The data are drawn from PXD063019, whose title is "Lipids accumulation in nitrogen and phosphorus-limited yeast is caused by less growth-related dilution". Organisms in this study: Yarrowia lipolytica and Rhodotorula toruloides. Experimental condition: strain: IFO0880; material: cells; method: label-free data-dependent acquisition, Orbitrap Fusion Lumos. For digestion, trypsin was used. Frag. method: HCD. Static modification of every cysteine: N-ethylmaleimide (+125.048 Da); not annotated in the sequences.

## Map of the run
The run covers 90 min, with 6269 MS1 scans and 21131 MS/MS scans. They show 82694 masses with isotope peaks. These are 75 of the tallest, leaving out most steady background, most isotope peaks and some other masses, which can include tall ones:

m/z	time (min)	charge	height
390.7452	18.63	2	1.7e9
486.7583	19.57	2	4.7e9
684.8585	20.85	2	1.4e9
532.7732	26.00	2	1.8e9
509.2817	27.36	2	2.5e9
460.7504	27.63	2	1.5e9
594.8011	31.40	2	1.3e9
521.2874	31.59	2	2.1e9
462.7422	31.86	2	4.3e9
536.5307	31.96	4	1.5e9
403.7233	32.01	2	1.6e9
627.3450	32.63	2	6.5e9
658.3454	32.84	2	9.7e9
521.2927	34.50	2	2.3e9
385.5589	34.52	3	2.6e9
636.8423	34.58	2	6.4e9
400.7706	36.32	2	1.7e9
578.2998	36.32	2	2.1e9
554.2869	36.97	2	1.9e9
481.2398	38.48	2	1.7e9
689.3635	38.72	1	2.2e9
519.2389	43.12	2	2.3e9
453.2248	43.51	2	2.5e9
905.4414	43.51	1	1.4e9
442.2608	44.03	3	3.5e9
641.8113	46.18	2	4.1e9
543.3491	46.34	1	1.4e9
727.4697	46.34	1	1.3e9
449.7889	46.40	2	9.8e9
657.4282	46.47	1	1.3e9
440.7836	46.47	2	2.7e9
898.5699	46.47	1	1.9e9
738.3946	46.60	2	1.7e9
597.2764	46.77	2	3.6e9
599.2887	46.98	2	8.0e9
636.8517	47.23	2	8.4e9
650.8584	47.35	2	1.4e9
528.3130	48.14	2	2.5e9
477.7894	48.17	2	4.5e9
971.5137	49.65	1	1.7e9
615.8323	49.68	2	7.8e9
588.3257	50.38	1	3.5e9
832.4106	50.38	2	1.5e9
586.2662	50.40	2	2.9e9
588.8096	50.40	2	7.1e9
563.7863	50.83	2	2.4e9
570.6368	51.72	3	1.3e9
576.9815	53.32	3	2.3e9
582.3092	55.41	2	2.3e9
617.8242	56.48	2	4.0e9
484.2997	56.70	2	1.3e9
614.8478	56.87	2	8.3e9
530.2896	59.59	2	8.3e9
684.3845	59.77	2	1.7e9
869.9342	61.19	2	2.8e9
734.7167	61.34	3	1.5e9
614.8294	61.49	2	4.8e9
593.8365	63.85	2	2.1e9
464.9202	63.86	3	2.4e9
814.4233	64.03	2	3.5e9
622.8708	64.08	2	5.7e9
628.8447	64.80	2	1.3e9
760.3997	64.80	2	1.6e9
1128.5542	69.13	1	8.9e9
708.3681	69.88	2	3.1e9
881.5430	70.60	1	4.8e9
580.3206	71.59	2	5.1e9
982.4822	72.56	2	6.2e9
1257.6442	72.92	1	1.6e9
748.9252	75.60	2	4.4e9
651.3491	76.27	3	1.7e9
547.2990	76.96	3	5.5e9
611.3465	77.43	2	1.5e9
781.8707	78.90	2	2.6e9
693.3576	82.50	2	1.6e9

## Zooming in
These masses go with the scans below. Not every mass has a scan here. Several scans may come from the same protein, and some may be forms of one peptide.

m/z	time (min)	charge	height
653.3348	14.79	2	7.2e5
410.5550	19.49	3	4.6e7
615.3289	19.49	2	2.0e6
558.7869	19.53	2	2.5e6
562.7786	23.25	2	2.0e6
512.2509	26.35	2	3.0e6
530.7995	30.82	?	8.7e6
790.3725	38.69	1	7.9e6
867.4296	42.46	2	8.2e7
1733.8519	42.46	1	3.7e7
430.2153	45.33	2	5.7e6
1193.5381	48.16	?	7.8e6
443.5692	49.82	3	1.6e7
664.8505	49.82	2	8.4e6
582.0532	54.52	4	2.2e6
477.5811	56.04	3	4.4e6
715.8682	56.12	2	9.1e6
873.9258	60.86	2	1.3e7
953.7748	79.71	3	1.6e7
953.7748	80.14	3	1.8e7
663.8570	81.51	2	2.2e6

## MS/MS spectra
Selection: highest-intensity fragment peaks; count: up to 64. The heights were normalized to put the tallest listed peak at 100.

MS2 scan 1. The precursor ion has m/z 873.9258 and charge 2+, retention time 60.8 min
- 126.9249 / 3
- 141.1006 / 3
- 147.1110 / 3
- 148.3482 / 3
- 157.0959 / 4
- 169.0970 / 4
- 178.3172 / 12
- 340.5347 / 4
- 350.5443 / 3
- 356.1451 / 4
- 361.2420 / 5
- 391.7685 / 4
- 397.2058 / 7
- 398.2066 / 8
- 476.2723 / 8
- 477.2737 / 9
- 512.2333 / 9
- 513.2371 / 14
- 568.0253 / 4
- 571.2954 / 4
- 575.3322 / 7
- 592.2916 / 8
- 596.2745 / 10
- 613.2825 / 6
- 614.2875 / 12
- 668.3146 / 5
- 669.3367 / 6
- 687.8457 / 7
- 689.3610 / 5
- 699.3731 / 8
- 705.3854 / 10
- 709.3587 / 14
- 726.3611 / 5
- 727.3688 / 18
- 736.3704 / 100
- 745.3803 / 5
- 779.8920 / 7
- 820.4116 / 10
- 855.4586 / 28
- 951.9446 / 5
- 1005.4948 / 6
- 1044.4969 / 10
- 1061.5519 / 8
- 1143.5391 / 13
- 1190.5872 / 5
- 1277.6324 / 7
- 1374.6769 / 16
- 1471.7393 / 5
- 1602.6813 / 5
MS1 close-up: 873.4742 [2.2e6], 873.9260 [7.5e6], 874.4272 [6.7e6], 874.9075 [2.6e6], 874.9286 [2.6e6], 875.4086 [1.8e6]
First choice: TSSPPSEQIMNPVGFR
Match confidence: 99%
Protein: Mannose-6-phosphate isomerase (FGENESH: predicted gene_1.213, A0A0K3C6T1)
What each peak is: 157.0959: int(VG) | 575.3322: y5 | 687.8457: y12++ | 689.3610: y6 | 727.3688: y13-H2O++ | 736.3704: y13++ | 779.8920: y14++ | 820.4116: y7 | 1061.5519: y9 | 1190.5872: y10 | 1277.6324: y11 | 1374.6769: y12 | 1471.7393: y13

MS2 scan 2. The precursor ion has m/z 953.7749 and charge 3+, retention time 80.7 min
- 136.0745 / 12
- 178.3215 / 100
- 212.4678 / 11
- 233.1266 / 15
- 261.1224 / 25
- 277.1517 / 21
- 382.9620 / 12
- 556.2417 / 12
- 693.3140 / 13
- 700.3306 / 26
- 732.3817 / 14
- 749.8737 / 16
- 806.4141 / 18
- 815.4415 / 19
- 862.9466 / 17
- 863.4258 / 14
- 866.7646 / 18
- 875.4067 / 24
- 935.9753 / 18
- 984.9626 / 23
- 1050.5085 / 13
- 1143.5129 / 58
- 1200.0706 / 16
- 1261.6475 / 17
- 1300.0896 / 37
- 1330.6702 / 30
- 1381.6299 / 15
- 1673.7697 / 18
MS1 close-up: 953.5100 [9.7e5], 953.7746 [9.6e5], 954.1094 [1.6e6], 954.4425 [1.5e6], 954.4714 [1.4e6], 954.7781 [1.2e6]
First choice: PYAELWMGTHPSCPSTLMATGQDLK
Match confidence: 90%
Protein: Mannose-6-phosphate isomerase (FGENESH: predicted gene_1.213, A0A0K3C6T1)
What each peak is: 136.0745: imm Y | 233.1266: a2 | 261.1224: b2 | 732.3817: y7 | 863.4258: y8 | 984.9626: y18++ | 1143.5129: y20++ | 1200.0706: y21++ | 1261.6475: y12 | 1300.0896: y23++ | 1381.6299: y24++ | 1673.7697: y15

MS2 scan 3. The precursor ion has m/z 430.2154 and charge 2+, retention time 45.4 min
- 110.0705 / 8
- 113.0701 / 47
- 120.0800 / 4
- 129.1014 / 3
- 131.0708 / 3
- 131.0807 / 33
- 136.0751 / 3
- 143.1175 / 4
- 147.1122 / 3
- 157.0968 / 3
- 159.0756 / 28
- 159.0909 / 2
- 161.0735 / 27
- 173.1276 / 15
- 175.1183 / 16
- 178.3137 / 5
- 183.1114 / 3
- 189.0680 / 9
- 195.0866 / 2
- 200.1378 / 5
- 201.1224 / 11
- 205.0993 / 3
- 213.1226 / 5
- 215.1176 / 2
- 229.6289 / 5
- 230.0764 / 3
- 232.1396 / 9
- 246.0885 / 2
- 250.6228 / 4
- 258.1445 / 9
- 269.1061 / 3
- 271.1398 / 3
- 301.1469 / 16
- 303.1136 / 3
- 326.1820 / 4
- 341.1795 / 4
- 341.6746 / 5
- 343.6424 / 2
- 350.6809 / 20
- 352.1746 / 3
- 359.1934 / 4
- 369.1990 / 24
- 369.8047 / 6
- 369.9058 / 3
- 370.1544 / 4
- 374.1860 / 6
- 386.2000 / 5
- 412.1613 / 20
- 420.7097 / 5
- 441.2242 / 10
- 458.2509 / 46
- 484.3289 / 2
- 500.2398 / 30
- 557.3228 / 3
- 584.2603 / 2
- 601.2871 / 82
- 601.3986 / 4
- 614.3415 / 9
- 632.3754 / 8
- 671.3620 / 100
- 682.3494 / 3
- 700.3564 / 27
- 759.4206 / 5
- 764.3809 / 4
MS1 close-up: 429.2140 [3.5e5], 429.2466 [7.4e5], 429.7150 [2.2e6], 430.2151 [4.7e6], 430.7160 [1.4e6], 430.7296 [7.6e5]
First choice: GMGGVPWR
Match confidence: 80%
Protein: BY PROTMAP: gi|472587806|gb|EMS25302.1| Sit4-associated protein [Rhodosporidium toruloides NP11] gi|647398866|emb|CDR43112.1| RHTO0S07e08438g1_1 [Rhodosporidium toruloides] (FGENESH: predicted gene_7.282, A0A0K3CLF2), if the peptide is right
What each peak is: 159.0909: imm W | 161.0735: a2 | 175.1183: y1 | 189.0680: b2 | 246.0885: b3 | 303.1136: b4 | 441.2242: y3-NH3 | 458.2509: y3 | 557.3228: y4 | 614.3415: y5 | 671.3620: y6

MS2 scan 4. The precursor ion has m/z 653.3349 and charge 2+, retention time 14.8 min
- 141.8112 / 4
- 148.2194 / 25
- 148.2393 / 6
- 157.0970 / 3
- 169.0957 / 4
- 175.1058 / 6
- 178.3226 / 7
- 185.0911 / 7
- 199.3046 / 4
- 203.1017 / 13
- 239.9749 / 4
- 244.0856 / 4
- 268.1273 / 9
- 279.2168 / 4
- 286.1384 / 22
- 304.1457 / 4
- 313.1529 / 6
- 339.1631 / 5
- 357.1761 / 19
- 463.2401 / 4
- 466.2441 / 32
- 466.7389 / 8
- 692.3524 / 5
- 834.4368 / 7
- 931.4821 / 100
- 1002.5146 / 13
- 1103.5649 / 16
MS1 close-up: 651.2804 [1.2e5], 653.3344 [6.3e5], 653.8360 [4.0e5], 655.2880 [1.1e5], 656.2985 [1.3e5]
First choice: TTTAPAAQTGTASK
Match confidence: 90%
Protein: UTP--glucose-1-phosphate uridylyltransferase (RHTO0S_02e00452g, A0A061AFK2)
What each peak is: 169.0957: int(AP) | 175.1058: a2 | 185.0911: b2-H2O | 203.1017: b2 | 286.1384: b3-H2O | 304.1457: b3 | 357.1761: b4-H2O | 466.2441: y10++ | 692.3524: y7 | 834.4368: y9 | 931.4821: y10 | 1002.5146: y11 | 1103.5649: y12

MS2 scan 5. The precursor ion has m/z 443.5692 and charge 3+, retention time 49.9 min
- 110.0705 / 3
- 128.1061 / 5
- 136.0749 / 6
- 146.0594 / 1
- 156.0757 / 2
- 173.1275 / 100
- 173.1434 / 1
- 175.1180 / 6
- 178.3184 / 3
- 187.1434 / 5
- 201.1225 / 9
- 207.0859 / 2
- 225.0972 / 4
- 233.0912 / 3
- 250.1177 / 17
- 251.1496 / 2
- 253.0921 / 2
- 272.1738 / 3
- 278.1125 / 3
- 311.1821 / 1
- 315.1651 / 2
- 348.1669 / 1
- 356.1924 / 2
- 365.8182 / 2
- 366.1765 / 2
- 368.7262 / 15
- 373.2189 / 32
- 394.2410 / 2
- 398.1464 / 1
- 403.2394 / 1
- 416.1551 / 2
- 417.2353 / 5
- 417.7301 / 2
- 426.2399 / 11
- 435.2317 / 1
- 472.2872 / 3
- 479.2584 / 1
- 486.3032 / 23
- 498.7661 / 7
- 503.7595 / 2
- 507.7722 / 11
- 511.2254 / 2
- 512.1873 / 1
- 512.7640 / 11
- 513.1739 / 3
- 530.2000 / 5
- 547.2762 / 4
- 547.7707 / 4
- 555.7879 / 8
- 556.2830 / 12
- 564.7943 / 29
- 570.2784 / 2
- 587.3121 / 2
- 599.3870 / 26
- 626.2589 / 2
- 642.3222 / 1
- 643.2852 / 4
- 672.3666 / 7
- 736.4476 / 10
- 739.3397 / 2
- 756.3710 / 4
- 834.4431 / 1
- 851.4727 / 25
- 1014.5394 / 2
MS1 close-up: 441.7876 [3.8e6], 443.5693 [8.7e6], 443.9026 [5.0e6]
First choice: SINYN[Deamidated]HLLPTR
Match confidence: 99%
Protein: 60S ribosomal protein L27 (Rt10032_c04g2006, A0A511KC98)
What each peak is: 110.0705: imm H | 136.0749: imm Y | 173.1275: a2 | 175.1180: y1 | 201.1225: b2 | 225.0972: int(N[Deamidated]H-CO) | 250.1177: int(NY-CO) | 251.1496: int(HL) | 253.0921: int(N[Deamidated]H) | 278.1125: int(NY) | 315.1651: b3 | 356.1924: y3-NH3 | 366.1765: int(N[Deamidated]HL) | 368.7262: y6++ | 373.2189: y3 | 416.1551: int(YN[Deamidated]H) | 417.2353: y7-H2O++ | 417.7301: y7-NH3++ | 426.2399: y7++ | 479.2584: int(N[Deamidated]HLL) | 486.3032: y4 | 498.7661: y8-H2O++ | 507.7722: y8++ | 530.2000: int(NYN[Deamidated]H) | 555.7879: y9-H2O++ | 556.2830: y9-NH3++ | 564.7943: y9++ | 599.3870: y5 | 736.4476: y6 | 834.4431: y7-NH3 | 851.4727: y7 | 1014.5394: y8

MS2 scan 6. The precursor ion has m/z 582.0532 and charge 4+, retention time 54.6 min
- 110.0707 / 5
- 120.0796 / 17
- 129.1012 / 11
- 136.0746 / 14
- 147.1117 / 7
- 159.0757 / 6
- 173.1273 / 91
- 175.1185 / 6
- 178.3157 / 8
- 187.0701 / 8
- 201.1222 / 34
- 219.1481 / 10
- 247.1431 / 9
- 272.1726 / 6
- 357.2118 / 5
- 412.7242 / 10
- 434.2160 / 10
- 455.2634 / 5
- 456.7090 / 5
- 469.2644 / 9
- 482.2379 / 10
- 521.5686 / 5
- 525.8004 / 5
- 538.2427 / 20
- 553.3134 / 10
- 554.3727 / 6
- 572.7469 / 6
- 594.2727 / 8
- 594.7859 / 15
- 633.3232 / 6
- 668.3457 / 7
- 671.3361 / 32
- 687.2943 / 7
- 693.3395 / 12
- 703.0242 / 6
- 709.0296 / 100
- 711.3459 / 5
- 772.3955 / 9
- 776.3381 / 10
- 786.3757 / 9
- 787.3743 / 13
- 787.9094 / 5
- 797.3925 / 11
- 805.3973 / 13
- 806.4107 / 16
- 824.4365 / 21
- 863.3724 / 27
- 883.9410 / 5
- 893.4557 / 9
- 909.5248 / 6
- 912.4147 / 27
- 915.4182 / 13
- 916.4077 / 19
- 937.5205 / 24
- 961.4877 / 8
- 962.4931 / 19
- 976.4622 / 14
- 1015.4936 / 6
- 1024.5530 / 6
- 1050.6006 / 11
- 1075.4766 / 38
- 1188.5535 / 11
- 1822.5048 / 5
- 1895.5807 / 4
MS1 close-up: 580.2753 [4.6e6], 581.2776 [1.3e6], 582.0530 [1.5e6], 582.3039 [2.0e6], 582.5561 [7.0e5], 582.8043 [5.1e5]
First choice: SLLNRPQGSALLYDEDGHLAR
Match confidence: 95%
Protein: BY PROTMAP: gi|472587806|gb|EMS25302.1| Sit4-associated protein [Rhodosporidium toruloides NP11] gi|647398866|emb|CDR43112.1| RHTO0S07e08438g1_1 [Rhodosporidium toruloides] (FGENESH: predicted gene_7.282, A0A0K3CLF2)
What each peak is: 110.0707: imm H | 136.0746: imm Y | 159.0757: int(SA) | 173.1273: a2 | 175.1185: y1 | 201.1222: b2 | 456.7090: y8++ | 538.2427: y9++ | 553.3134: y5 | 594.7859: y10++ | 633.3232: y17+++ | 668.3457: y6 | 671.3361: y18+++ | 709.0296: y19+++ | 797.3925: y7 | 912.4147: y8 | 1024.5530: b10 | 1075.4766: y9 | 1188.5535: y10

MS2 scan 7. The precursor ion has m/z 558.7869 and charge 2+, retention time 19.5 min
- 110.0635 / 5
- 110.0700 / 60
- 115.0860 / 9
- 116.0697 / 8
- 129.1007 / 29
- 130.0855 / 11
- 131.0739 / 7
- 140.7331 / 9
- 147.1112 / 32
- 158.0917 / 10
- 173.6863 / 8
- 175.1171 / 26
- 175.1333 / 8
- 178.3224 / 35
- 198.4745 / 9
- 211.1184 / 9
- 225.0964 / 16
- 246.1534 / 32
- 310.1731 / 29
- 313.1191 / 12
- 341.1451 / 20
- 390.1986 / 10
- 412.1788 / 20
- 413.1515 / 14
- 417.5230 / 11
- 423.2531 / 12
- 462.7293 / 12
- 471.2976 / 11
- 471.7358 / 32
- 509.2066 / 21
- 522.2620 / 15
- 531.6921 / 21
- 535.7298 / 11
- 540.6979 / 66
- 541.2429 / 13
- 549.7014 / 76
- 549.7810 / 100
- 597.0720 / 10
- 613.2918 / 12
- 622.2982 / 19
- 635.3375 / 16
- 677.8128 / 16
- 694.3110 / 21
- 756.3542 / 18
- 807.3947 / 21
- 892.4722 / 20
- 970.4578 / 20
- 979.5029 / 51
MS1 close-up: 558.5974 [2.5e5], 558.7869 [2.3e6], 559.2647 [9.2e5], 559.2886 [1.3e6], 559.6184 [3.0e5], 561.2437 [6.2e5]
First choice: HSEKPDIYK
Match confidence: 99%
Protein: Mannose-6-phosphate isomerase (FGENESH: predicted gene_1.213, A0A0K3C6T1)
What each peak is: 110.0700: imm H | 129.1007: y1-H2O | 130.0855: y1-NH3 | 147.1112: y1 | 225.0964: b2 | 310.1731: y2 | 423.2531: y3 | 549.7810: precursor-H2O++ | 635.3375: y5 | 694.3110: b6 | 807.3947: b7 | 892.4722: y7 | 970.4578: b8 | 979.5029: y8

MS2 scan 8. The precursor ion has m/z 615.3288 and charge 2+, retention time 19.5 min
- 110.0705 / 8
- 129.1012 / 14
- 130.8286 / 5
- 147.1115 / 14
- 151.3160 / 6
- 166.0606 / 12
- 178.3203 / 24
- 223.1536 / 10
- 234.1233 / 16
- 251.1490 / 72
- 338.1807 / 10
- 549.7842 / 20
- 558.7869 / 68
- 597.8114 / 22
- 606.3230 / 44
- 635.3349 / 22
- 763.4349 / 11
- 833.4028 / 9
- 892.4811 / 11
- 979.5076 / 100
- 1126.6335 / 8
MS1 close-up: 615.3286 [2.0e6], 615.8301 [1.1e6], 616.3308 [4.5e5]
Against scan 7, this peptide measures about 113.08 Da heavier. Recurring here: that scan's y1, y5, y7 and y8. Shifted by that mass: that scan's b2 to 338.1807 (b3 here).
First choice: LHSEKPDIYK
Match confidence: 99%
Protein: Mannose-6-phosphate isomerase (FGENESH: predicted gene_1.213, A0A0K3C6T1)
What each peak is: 110.0705: imm H | 129.1012: y1-H2O | 147.1115: y1 | 223.1536: a2 | 251.1490: b2 | 338.1807: b3 | 549.7842: y9-H2O++ | 558.7869: y9++ | 606.3230: precursor-H2O++ | 635.3349: y5 | 763.4349: y6 | 892.4811: y7 | 979.5076: y8

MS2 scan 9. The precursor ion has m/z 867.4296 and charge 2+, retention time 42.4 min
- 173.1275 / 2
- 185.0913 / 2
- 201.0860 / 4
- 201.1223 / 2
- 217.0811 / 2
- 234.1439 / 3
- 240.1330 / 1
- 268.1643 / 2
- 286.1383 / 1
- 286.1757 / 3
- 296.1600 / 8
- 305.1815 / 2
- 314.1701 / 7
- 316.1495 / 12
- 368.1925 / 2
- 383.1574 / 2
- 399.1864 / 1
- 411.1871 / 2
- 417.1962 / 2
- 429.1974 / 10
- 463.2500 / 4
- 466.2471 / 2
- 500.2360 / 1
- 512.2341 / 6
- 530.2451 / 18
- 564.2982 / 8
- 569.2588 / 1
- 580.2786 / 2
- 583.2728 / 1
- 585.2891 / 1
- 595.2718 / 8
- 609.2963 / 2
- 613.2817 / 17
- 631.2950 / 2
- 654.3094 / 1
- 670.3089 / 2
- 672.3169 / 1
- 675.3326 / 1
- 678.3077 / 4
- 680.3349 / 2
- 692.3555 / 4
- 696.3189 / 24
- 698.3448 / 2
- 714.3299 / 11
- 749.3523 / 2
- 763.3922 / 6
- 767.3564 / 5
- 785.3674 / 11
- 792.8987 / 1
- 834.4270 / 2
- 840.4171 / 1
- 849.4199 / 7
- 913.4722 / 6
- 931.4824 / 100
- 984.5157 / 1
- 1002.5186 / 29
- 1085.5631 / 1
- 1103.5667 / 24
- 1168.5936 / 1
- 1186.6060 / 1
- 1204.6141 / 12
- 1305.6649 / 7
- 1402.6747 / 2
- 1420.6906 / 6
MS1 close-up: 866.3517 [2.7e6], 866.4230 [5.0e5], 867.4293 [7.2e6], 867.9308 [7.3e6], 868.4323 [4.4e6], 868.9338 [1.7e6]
Relative to scan 4, the neutral mass is about 428.19 Da heavier. The peaks in common include scan 4's y7, y9, y10, y10++, y11 and y12. Shifted by that mass: that scan's b2 to 631.2950 (b6 here).
First choice: [Acetyl]-ASLDTTTAPAAQTGTASK
Match confidence: 99%
Protein: UTP--glucose-1-phosphate uridylyltransferase (RHTO0S_02e00452g, A0A061AFK2)
What each peak is: 173.1275: int(SL-CO) | 201.0860: b2 | 201.1223: int(SL) | 217.0811: int(DT) | 234.1439: y2 | 240.1330: int(APA) | 286.1757: a3 | 296.1600: b3-H2O | 305.1815: y3 | 314.1701: b3 | 316.1495: int(SLD) | 368.1925: int(PAAQ) | 411.1871: b4-H2O | 417.1962: int(SLDT) | 429.1974: b4 | 463.2500: y5 | 466.2471: y10++ | 512.2341: b5-H2O | 530.2451: b5 | 564.2982: y6 | 613.2817: b6-H2O | 631.2950: b6 | 675.3326: y7-NH3 | 692.3555: y7 | 714.3299: b7-H2O | 763.3922: y8 | 785.3674: b8-H2O | 834.4270: y9 | 913.4722: y10-H2O | 931.4824: y10 | 984.5157: y11-H2O | 1002.5186: y11 | 1085.5631: y12-H2O | 1103.5667: y12 | 1186.6060: y13-H2O | 1204.6141: y13 | 1305.6649: y14 | 1402.6747: y15-H2O | 1420.6906: y15

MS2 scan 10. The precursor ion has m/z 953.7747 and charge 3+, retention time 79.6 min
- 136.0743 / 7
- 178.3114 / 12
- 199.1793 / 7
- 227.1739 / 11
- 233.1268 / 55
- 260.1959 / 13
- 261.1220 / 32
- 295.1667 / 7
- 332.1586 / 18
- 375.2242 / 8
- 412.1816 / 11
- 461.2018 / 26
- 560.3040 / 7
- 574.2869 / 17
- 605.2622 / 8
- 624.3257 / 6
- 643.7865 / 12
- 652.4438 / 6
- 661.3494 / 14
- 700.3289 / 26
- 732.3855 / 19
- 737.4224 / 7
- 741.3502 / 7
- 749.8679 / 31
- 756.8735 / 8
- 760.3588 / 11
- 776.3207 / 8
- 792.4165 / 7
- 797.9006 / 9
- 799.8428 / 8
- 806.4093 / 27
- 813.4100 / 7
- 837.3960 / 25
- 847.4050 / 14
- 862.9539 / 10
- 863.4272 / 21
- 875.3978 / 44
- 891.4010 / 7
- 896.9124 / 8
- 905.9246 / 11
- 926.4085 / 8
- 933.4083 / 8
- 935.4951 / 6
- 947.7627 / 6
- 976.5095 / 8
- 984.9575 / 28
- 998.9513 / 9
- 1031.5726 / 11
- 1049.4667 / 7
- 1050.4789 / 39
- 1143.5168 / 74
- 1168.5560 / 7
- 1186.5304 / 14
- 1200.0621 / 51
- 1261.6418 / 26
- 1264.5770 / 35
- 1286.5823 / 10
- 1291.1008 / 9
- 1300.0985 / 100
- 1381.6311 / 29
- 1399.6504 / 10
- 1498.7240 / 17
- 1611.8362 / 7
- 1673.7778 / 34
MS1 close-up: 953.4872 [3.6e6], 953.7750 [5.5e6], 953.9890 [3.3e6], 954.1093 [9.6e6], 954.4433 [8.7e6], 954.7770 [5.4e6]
The same precursor as scan 2. The peaks in common include that scan's y8, y12, y15, y18++, y20++, y21++, y23++ and y24++.
First choice: PYAELWMGTHPSCPSTLMATGQDLK
Match confidence: 99%
Protein: Mannose-6-phosphate isomerase (FGENESH: predicted gene_1.213, A0A0K3C6T1)
What each peak is: 136.0743: imm Y | 233.1268: a2 | 260.1959: y2 | 261.1220: b2 | 332.1586: b3 | 375.2242: y3 | 461.2018: b4 | 560.3040: y5 | 574.2869: b5 | 661.3494: y6 | 732.3855: y7 | 760.3588: b6 | 799.8428: b13++ | 837.3960: y15++ | 863.4272: y8 | 891.4010: b7 | 896.9124: y16-H2O++ | 905.9246: y16++ | 933.4083: b16-H2O++ | 947.7627: precursor-H2O+++ | 976.5095: y9 | 984.9575: y18++ | 998.9513: b17++ | 1049.4667: b9 | 1050.4789: y19++ | 1143.5168: y20++ | 1186.5304: b10 | 1200.0621: y21++ | 1261.6418: y12 | 1264.5770: y22++ | 1291.1008: y23-H2O++ | 1300.0985: y23++ | 1381.6311: y24++ | 1673.7778: y15

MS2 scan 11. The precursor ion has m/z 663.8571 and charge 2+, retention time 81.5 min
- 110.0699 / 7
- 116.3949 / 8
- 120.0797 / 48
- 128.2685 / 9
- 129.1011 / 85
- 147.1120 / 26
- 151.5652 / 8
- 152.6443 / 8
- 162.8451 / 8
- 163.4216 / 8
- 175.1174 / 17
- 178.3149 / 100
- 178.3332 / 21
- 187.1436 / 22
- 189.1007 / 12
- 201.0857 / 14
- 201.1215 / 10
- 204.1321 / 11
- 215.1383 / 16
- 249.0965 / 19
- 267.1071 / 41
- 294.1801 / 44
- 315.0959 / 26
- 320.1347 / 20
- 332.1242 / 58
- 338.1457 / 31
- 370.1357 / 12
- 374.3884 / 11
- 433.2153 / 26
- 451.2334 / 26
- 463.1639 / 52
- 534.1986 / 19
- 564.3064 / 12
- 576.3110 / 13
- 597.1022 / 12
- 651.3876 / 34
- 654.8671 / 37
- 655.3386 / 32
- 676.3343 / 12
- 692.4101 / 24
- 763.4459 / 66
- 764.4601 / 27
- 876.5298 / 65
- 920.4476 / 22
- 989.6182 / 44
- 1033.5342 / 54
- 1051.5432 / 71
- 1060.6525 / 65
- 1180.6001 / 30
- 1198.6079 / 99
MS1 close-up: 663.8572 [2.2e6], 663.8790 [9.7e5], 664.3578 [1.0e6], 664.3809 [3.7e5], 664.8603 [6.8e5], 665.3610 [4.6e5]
First choice: KFGDDLPFLFK
Match confidence: 99%
Protein: Mannose-6-phosphate isomerase (FGENESH: predicted gene_1.213, A0A0K3C6T1)
What each peak is: 120.0797: imm F | 129.1011: y1-H2O | 147.1120: y1 | 294.1801: y2 | 651.3876: y5 | 655.3386: precursor-NH3++ | 676.3343: b6 | 764.4601: y6 | 920.4476: b8 | 1033.5342: b9 | 1051.5432: y9 | 1180.6001: b10 | 1198.6079: y10

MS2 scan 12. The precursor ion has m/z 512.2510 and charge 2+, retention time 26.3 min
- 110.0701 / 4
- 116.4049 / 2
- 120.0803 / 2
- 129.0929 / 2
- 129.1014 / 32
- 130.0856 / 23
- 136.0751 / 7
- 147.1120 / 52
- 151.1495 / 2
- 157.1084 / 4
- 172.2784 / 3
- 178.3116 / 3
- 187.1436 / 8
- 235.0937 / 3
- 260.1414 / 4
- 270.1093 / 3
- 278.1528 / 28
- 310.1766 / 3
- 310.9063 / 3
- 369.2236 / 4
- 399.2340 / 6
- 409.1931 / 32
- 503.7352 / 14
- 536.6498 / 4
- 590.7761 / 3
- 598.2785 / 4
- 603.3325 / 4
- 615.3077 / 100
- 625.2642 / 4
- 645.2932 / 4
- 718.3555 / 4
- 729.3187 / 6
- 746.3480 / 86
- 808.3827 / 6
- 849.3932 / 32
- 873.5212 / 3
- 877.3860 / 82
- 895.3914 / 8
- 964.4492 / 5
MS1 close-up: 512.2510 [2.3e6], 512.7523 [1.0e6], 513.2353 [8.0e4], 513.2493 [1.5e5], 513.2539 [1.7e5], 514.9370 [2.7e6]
First choice: RIETDMMK
Match confidence: 95%
Protein: Ubiquitin-conjugating enzyme/RWD-like protein (AAT19DRAFT_12729, A0A2T0ACH0)
What each peak is: 129.1014: y1-H2O | 130.0856: y1-NH3 | 147.1120: y1 | 260.1414: y2-H2O | 278.1528: y2 | 399.2340: b3 | 409.1931: y3 | 503.7352: precursor-NH3++ | 598.2785: b5-NH3 | 615.3077: b5 | 625.2642: y5 | 718.3555: a6 | 729.3187: b6-NH3 | 746.3480: b6 | 849.3932: a7 | 877.3860: b7

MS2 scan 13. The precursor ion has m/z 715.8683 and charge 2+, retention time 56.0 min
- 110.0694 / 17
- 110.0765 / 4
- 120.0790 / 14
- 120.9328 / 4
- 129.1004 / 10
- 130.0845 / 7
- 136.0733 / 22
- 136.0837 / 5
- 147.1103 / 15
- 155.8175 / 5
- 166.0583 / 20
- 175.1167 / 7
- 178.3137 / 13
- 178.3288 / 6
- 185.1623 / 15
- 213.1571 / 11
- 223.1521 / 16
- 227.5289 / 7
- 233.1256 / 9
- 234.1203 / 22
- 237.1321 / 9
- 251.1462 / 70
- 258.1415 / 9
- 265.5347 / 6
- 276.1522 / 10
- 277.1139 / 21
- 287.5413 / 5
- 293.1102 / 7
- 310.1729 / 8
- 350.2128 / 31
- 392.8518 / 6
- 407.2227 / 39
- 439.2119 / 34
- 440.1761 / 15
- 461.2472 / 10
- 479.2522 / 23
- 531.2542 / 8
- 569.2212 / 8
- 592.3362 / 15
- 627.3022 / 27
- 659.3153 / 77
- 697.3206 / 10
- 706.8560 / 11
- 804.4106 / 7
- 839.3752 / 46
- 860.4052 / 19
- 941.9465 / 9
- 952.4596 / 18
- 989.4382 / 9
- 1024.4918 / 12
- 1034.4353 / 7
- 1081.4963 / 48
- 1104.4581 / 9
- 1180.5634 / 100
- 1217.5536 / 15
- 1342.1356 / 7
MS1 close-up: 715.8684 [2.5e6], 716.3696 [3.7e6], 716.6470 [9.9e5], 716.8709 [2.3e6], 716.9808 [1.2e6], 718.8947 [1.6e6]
First choice: IHVELPDGYPYK
Match confidence: 99%
Protein: Ubiquitin-conjugating enzyme/RWD-like protein (AAT19DRAFT_12729, A0A2T0ACH0)
What each peak is: 110.0694: imm H | 129.1004: y1-H2O | 130.0845: y1-NH3 | 136.0733: imm Y | 147.1103: y1 | 223.1521: a2 | 237.1321: int(HV) | 251.1462: b2 | 310.1729: y2 | 350.2128: b3 | 407.2227: y3 | 461.2472: b4-H2O | 479.2522: b4 | 592.3362: b5 | 627.3022: y5 | 659.3153: y11++ | 706.8560: precursor-H2O++ | 804.4106: b7 | 839.3752: y7 | 952.4596: y8 | 1024.4918: b9 | 1081.4963: y9 | 1180.5634: y10

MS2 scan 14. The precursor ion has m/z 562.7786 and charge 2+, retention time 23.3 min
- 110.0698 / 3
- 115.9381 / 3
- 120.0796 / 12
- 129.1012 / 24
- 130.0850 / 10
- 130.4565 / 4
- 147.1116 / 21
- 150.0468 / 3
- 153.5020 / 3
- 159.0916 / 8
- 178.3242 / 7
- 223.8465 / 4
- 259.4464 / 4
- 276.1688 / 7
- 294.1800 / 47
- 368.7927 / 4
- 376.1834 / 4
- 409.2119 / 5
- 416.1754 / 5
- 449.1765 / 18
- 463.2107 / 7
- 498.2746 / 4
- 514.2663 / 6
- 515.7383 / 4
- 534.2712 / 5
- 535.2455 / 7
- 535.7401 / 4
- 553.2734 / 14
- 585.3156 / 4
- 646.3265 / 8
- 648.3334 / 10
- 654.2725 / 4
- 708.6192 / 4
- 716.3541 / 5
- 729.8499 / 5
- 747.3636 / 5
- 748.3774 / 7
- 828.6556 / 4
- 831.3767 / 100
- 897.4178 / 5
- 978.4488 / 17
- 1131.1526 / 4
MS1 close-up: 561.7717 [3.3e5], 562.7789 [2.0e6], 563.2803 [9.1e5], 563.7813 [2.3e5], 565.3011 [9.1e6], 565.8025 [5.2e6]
First choice: ARGQTAMDFK
Match confidence: 99%
Protein: UTP--glucose-1-phosphate uridylyltransferase (RHTO0S_02e00452g, A0A061AFK2)
What each peak is: 120.0796: imm F | 129.1012: y1-H2O | 130.0850: y1-NH3 | 147.1116: y1 | 276.1688: y2-H2O | 294.1800: y2 | 409.2119: y3 | 514.2663: b5 | 585.3156: b6 | 716.3541: b7 | 831.3767: b8 | 897.4178: y8 | 978.4488: b9

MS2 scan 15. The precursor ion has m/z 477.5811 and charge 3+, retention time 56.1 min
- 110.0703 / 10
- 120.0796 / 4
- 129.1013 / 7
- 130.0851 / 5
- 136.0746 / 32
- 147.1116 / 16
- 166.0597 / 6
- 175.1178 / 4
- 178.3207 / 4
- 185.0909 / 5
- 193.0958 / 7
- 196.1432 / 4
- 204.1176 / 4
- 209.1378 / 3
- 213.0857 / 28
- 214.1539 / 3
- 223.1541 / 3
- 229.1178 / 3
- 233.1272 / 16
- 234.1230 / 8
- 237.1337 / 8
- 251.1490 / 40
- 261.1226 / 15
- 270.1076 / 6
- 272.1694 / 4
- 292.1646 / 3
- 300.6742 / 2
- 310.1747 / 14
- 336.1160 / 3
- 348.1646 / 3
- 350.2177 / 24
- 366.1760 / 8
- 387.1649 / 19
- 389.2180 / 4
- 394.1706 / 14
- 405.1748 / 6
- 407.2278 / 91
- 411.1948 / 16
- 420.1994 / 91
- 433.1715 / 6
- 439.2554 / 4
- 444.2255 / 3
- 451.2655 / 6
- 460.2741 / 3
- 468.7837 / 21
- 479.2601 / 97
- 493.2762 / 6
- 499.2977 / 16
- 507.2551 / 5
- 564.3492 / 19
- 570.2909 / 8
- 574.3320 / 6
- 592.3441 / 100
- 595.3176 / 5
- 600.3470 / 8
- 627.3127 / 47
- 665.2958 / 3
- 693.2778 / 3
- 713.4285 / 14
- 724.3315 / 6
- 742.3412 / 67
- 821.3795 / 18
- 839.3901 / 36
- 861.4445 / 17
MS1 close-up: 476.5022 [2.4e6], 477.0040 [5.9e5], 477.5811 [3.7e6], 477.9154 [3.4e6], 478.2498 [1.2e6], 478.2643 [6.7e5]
The same neutral mass as scan 13, at another charge and at about the same time. Shared peaks include that scan's b3, b4, b5, y1, y2, y3, y5 and y7.
First choice: IHVELPDGYPYK
Match confidence: 99%
Protein: Ubiquitin-conjugating enzyme/RWD-like protein (AAT19DRAFT_12729, A0A2T0ACH0)
What each peak is: 110.0703: imm H | 129.1013: y1-H2O | 130.0851: y1-NH3 | 136.0746: imm Y | 147.1116: y1 | 185.0909: int(PD-CO) | 204.1176: y3++ | 209.1378: int(HV-CO) | 213.0857: int(PD) | 223.1541: a2 | 229.1178: int(VE) | 233.1272: int(YP-CO) | 237.1337: int(HV) | 251.1490: b2 | 261.1226: int(YP) | 270.1076: int(PDG) | 292.1646: y2-H2O | 310.1747: y2 | 336.1160: int(DGY) | 348.1646: int(HVE-H2O) | 350.2177: b3 | 366.1760: int(HVE) | 389.2180: y3-H2O | 407.2278: y3 | 411.1948: y7-H2O++ | 420.1994: y7++ | 433.1715: int(PDGY) | 439.2554: int(VELP) | 451.2655: a4 | 479.2601: b4 | 564.3492: a5 | 570.2909: y4 | 574.3320: b5-H2O | 592.3441: b5 | 627.3127: y5 | 724.3315: y6-H2O | 742.3412: y6 | 821.3795: y7-H2O | 839.3901: y7 | 861.4445: b8

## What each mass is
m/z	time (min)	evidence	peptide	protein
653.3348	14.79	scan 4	TTTAPAAQTGTASK	UTP--glucose-1-phosphate uridylyltransferase (A0A061AFK2)
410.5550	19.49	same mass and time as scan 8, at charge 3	LHSEKPDIYK	Mannose-6-phosphate isomerase (A0A0K3C6T1)
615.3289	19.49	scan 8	LHSEKPDIYK	Mannose-6-phosphate isomerase (A0A0K3C6T1)
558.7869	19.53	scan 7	HSEKPDIYK	Mannose-6-phosphate isomerase (A0A0K3C6T1)
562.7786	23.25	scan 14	ARGQTAMDFK	UTP--glucose-1-phosphate uridylyltransferase (A0A061AFK2)
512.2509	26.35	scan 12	RIETDMMK	Ubiquitin-conjugating enzyme/RWD-like protein (A0A2T0ACH0)
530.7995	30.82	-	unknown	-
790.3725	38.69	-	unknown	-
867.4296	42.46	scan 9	[Acetyl]-ASLDTTTAPAAQTGTASK	UTP--glucose-1-phosphate uridylyltransferase (A0A061AFK2)
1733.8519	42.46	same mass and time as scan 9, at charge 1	[Acetyl]-ASLDTTTAPAAQTGTASK	UTP--glucose-1-phosphate uridylyltransferase (A0A061AFK2)
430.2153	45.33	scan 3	GMGGVPWR (uncertain)	BY PROTMAP: gi|472587806|gb|EMS25302.1| Sit4-associated protein [Rhodosporidium toruloides NP11] gi|647398866|emb|CDR43112.1| RHTO0S07e08438g1_1 [Rhodosporidium toruloides] (A0A0K3CLF2), if the peptide is right
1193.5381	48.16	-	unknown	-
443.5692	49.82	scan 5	SINYN[Deamidated]HLLPTR	60S ribosomal protein L27 (A0A511KC98)
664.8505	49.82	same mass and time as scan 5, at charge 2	SINYN[Deamidated]HLLPTR	60S ribosomal protein L27 (A0A511KC98)
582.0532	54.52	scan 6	SLLNRPQGSALLYDEDGHLAR	BY PROTMAP: gi|472587806|gb|EMS25302.1| Sit4-associated protein [Rhodosporidium toruloides NP11] gi|647398866|emb|CDR43112.1| RHTO0S07e08438g1_1 [Rhodosporidium toruloides] (A0A0K3CLF2)
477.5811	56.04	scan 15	IHVELPDGYPYK	Ubiquitin-conjugating enzyme/RWD-like protein (A0A2T0ACH0)
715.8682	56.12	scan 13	IHVELPDGYPYK	Ubiquitin-conjugating enzyme/RWD-like protein (A0A2T0ACH0)
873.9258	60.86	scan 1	TSSPPSEQIMNPVGFR	Mannose-6-phosphate isomerase (A0A0K3C6T1)
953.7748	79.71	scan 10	PYAELWMGTHPSCPSTLMATGQDLK	Mannose-6-phosphate isomerase (A0A0K3C6T1)
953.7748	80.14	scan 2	PYAELWMGTHPSCPSTLMATGQDLK	Mannose-6-phosphate isomerase (A0A0K3C6T1)
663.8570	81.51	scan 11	KFGDDLPFLFK	Mannose-6-phosphate isomerase (A0A0K3C6T1)

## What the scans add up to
- Scans 1, 2, 7, 8, 10 and 11: 5 peptides of Mannose-6-phosphate isomerase (FGENESH: predicted gene_1.213, A0A0K3C6T1). These scans cover residues 45-69, 86-96, 118-127 and 315-330 of its 425 residues.
- Scans 4, 9 and 14: 3 peptides of UTP--glucose-1-phosphate uridylyltransferase (RHTO0S_02e00452g, A0A061AFK2). These scans cover residues 2-19 and 21-30 of its 510 residues.
- Scans 12, 13 and 15: 2 peptides of Ubiquitin-conjugating enzyme/RWD-like protein (AAT19DRAFT_12729, A0A2T0ACH0). These scans cover residues 7-14 and 51-62 of its 190 residues.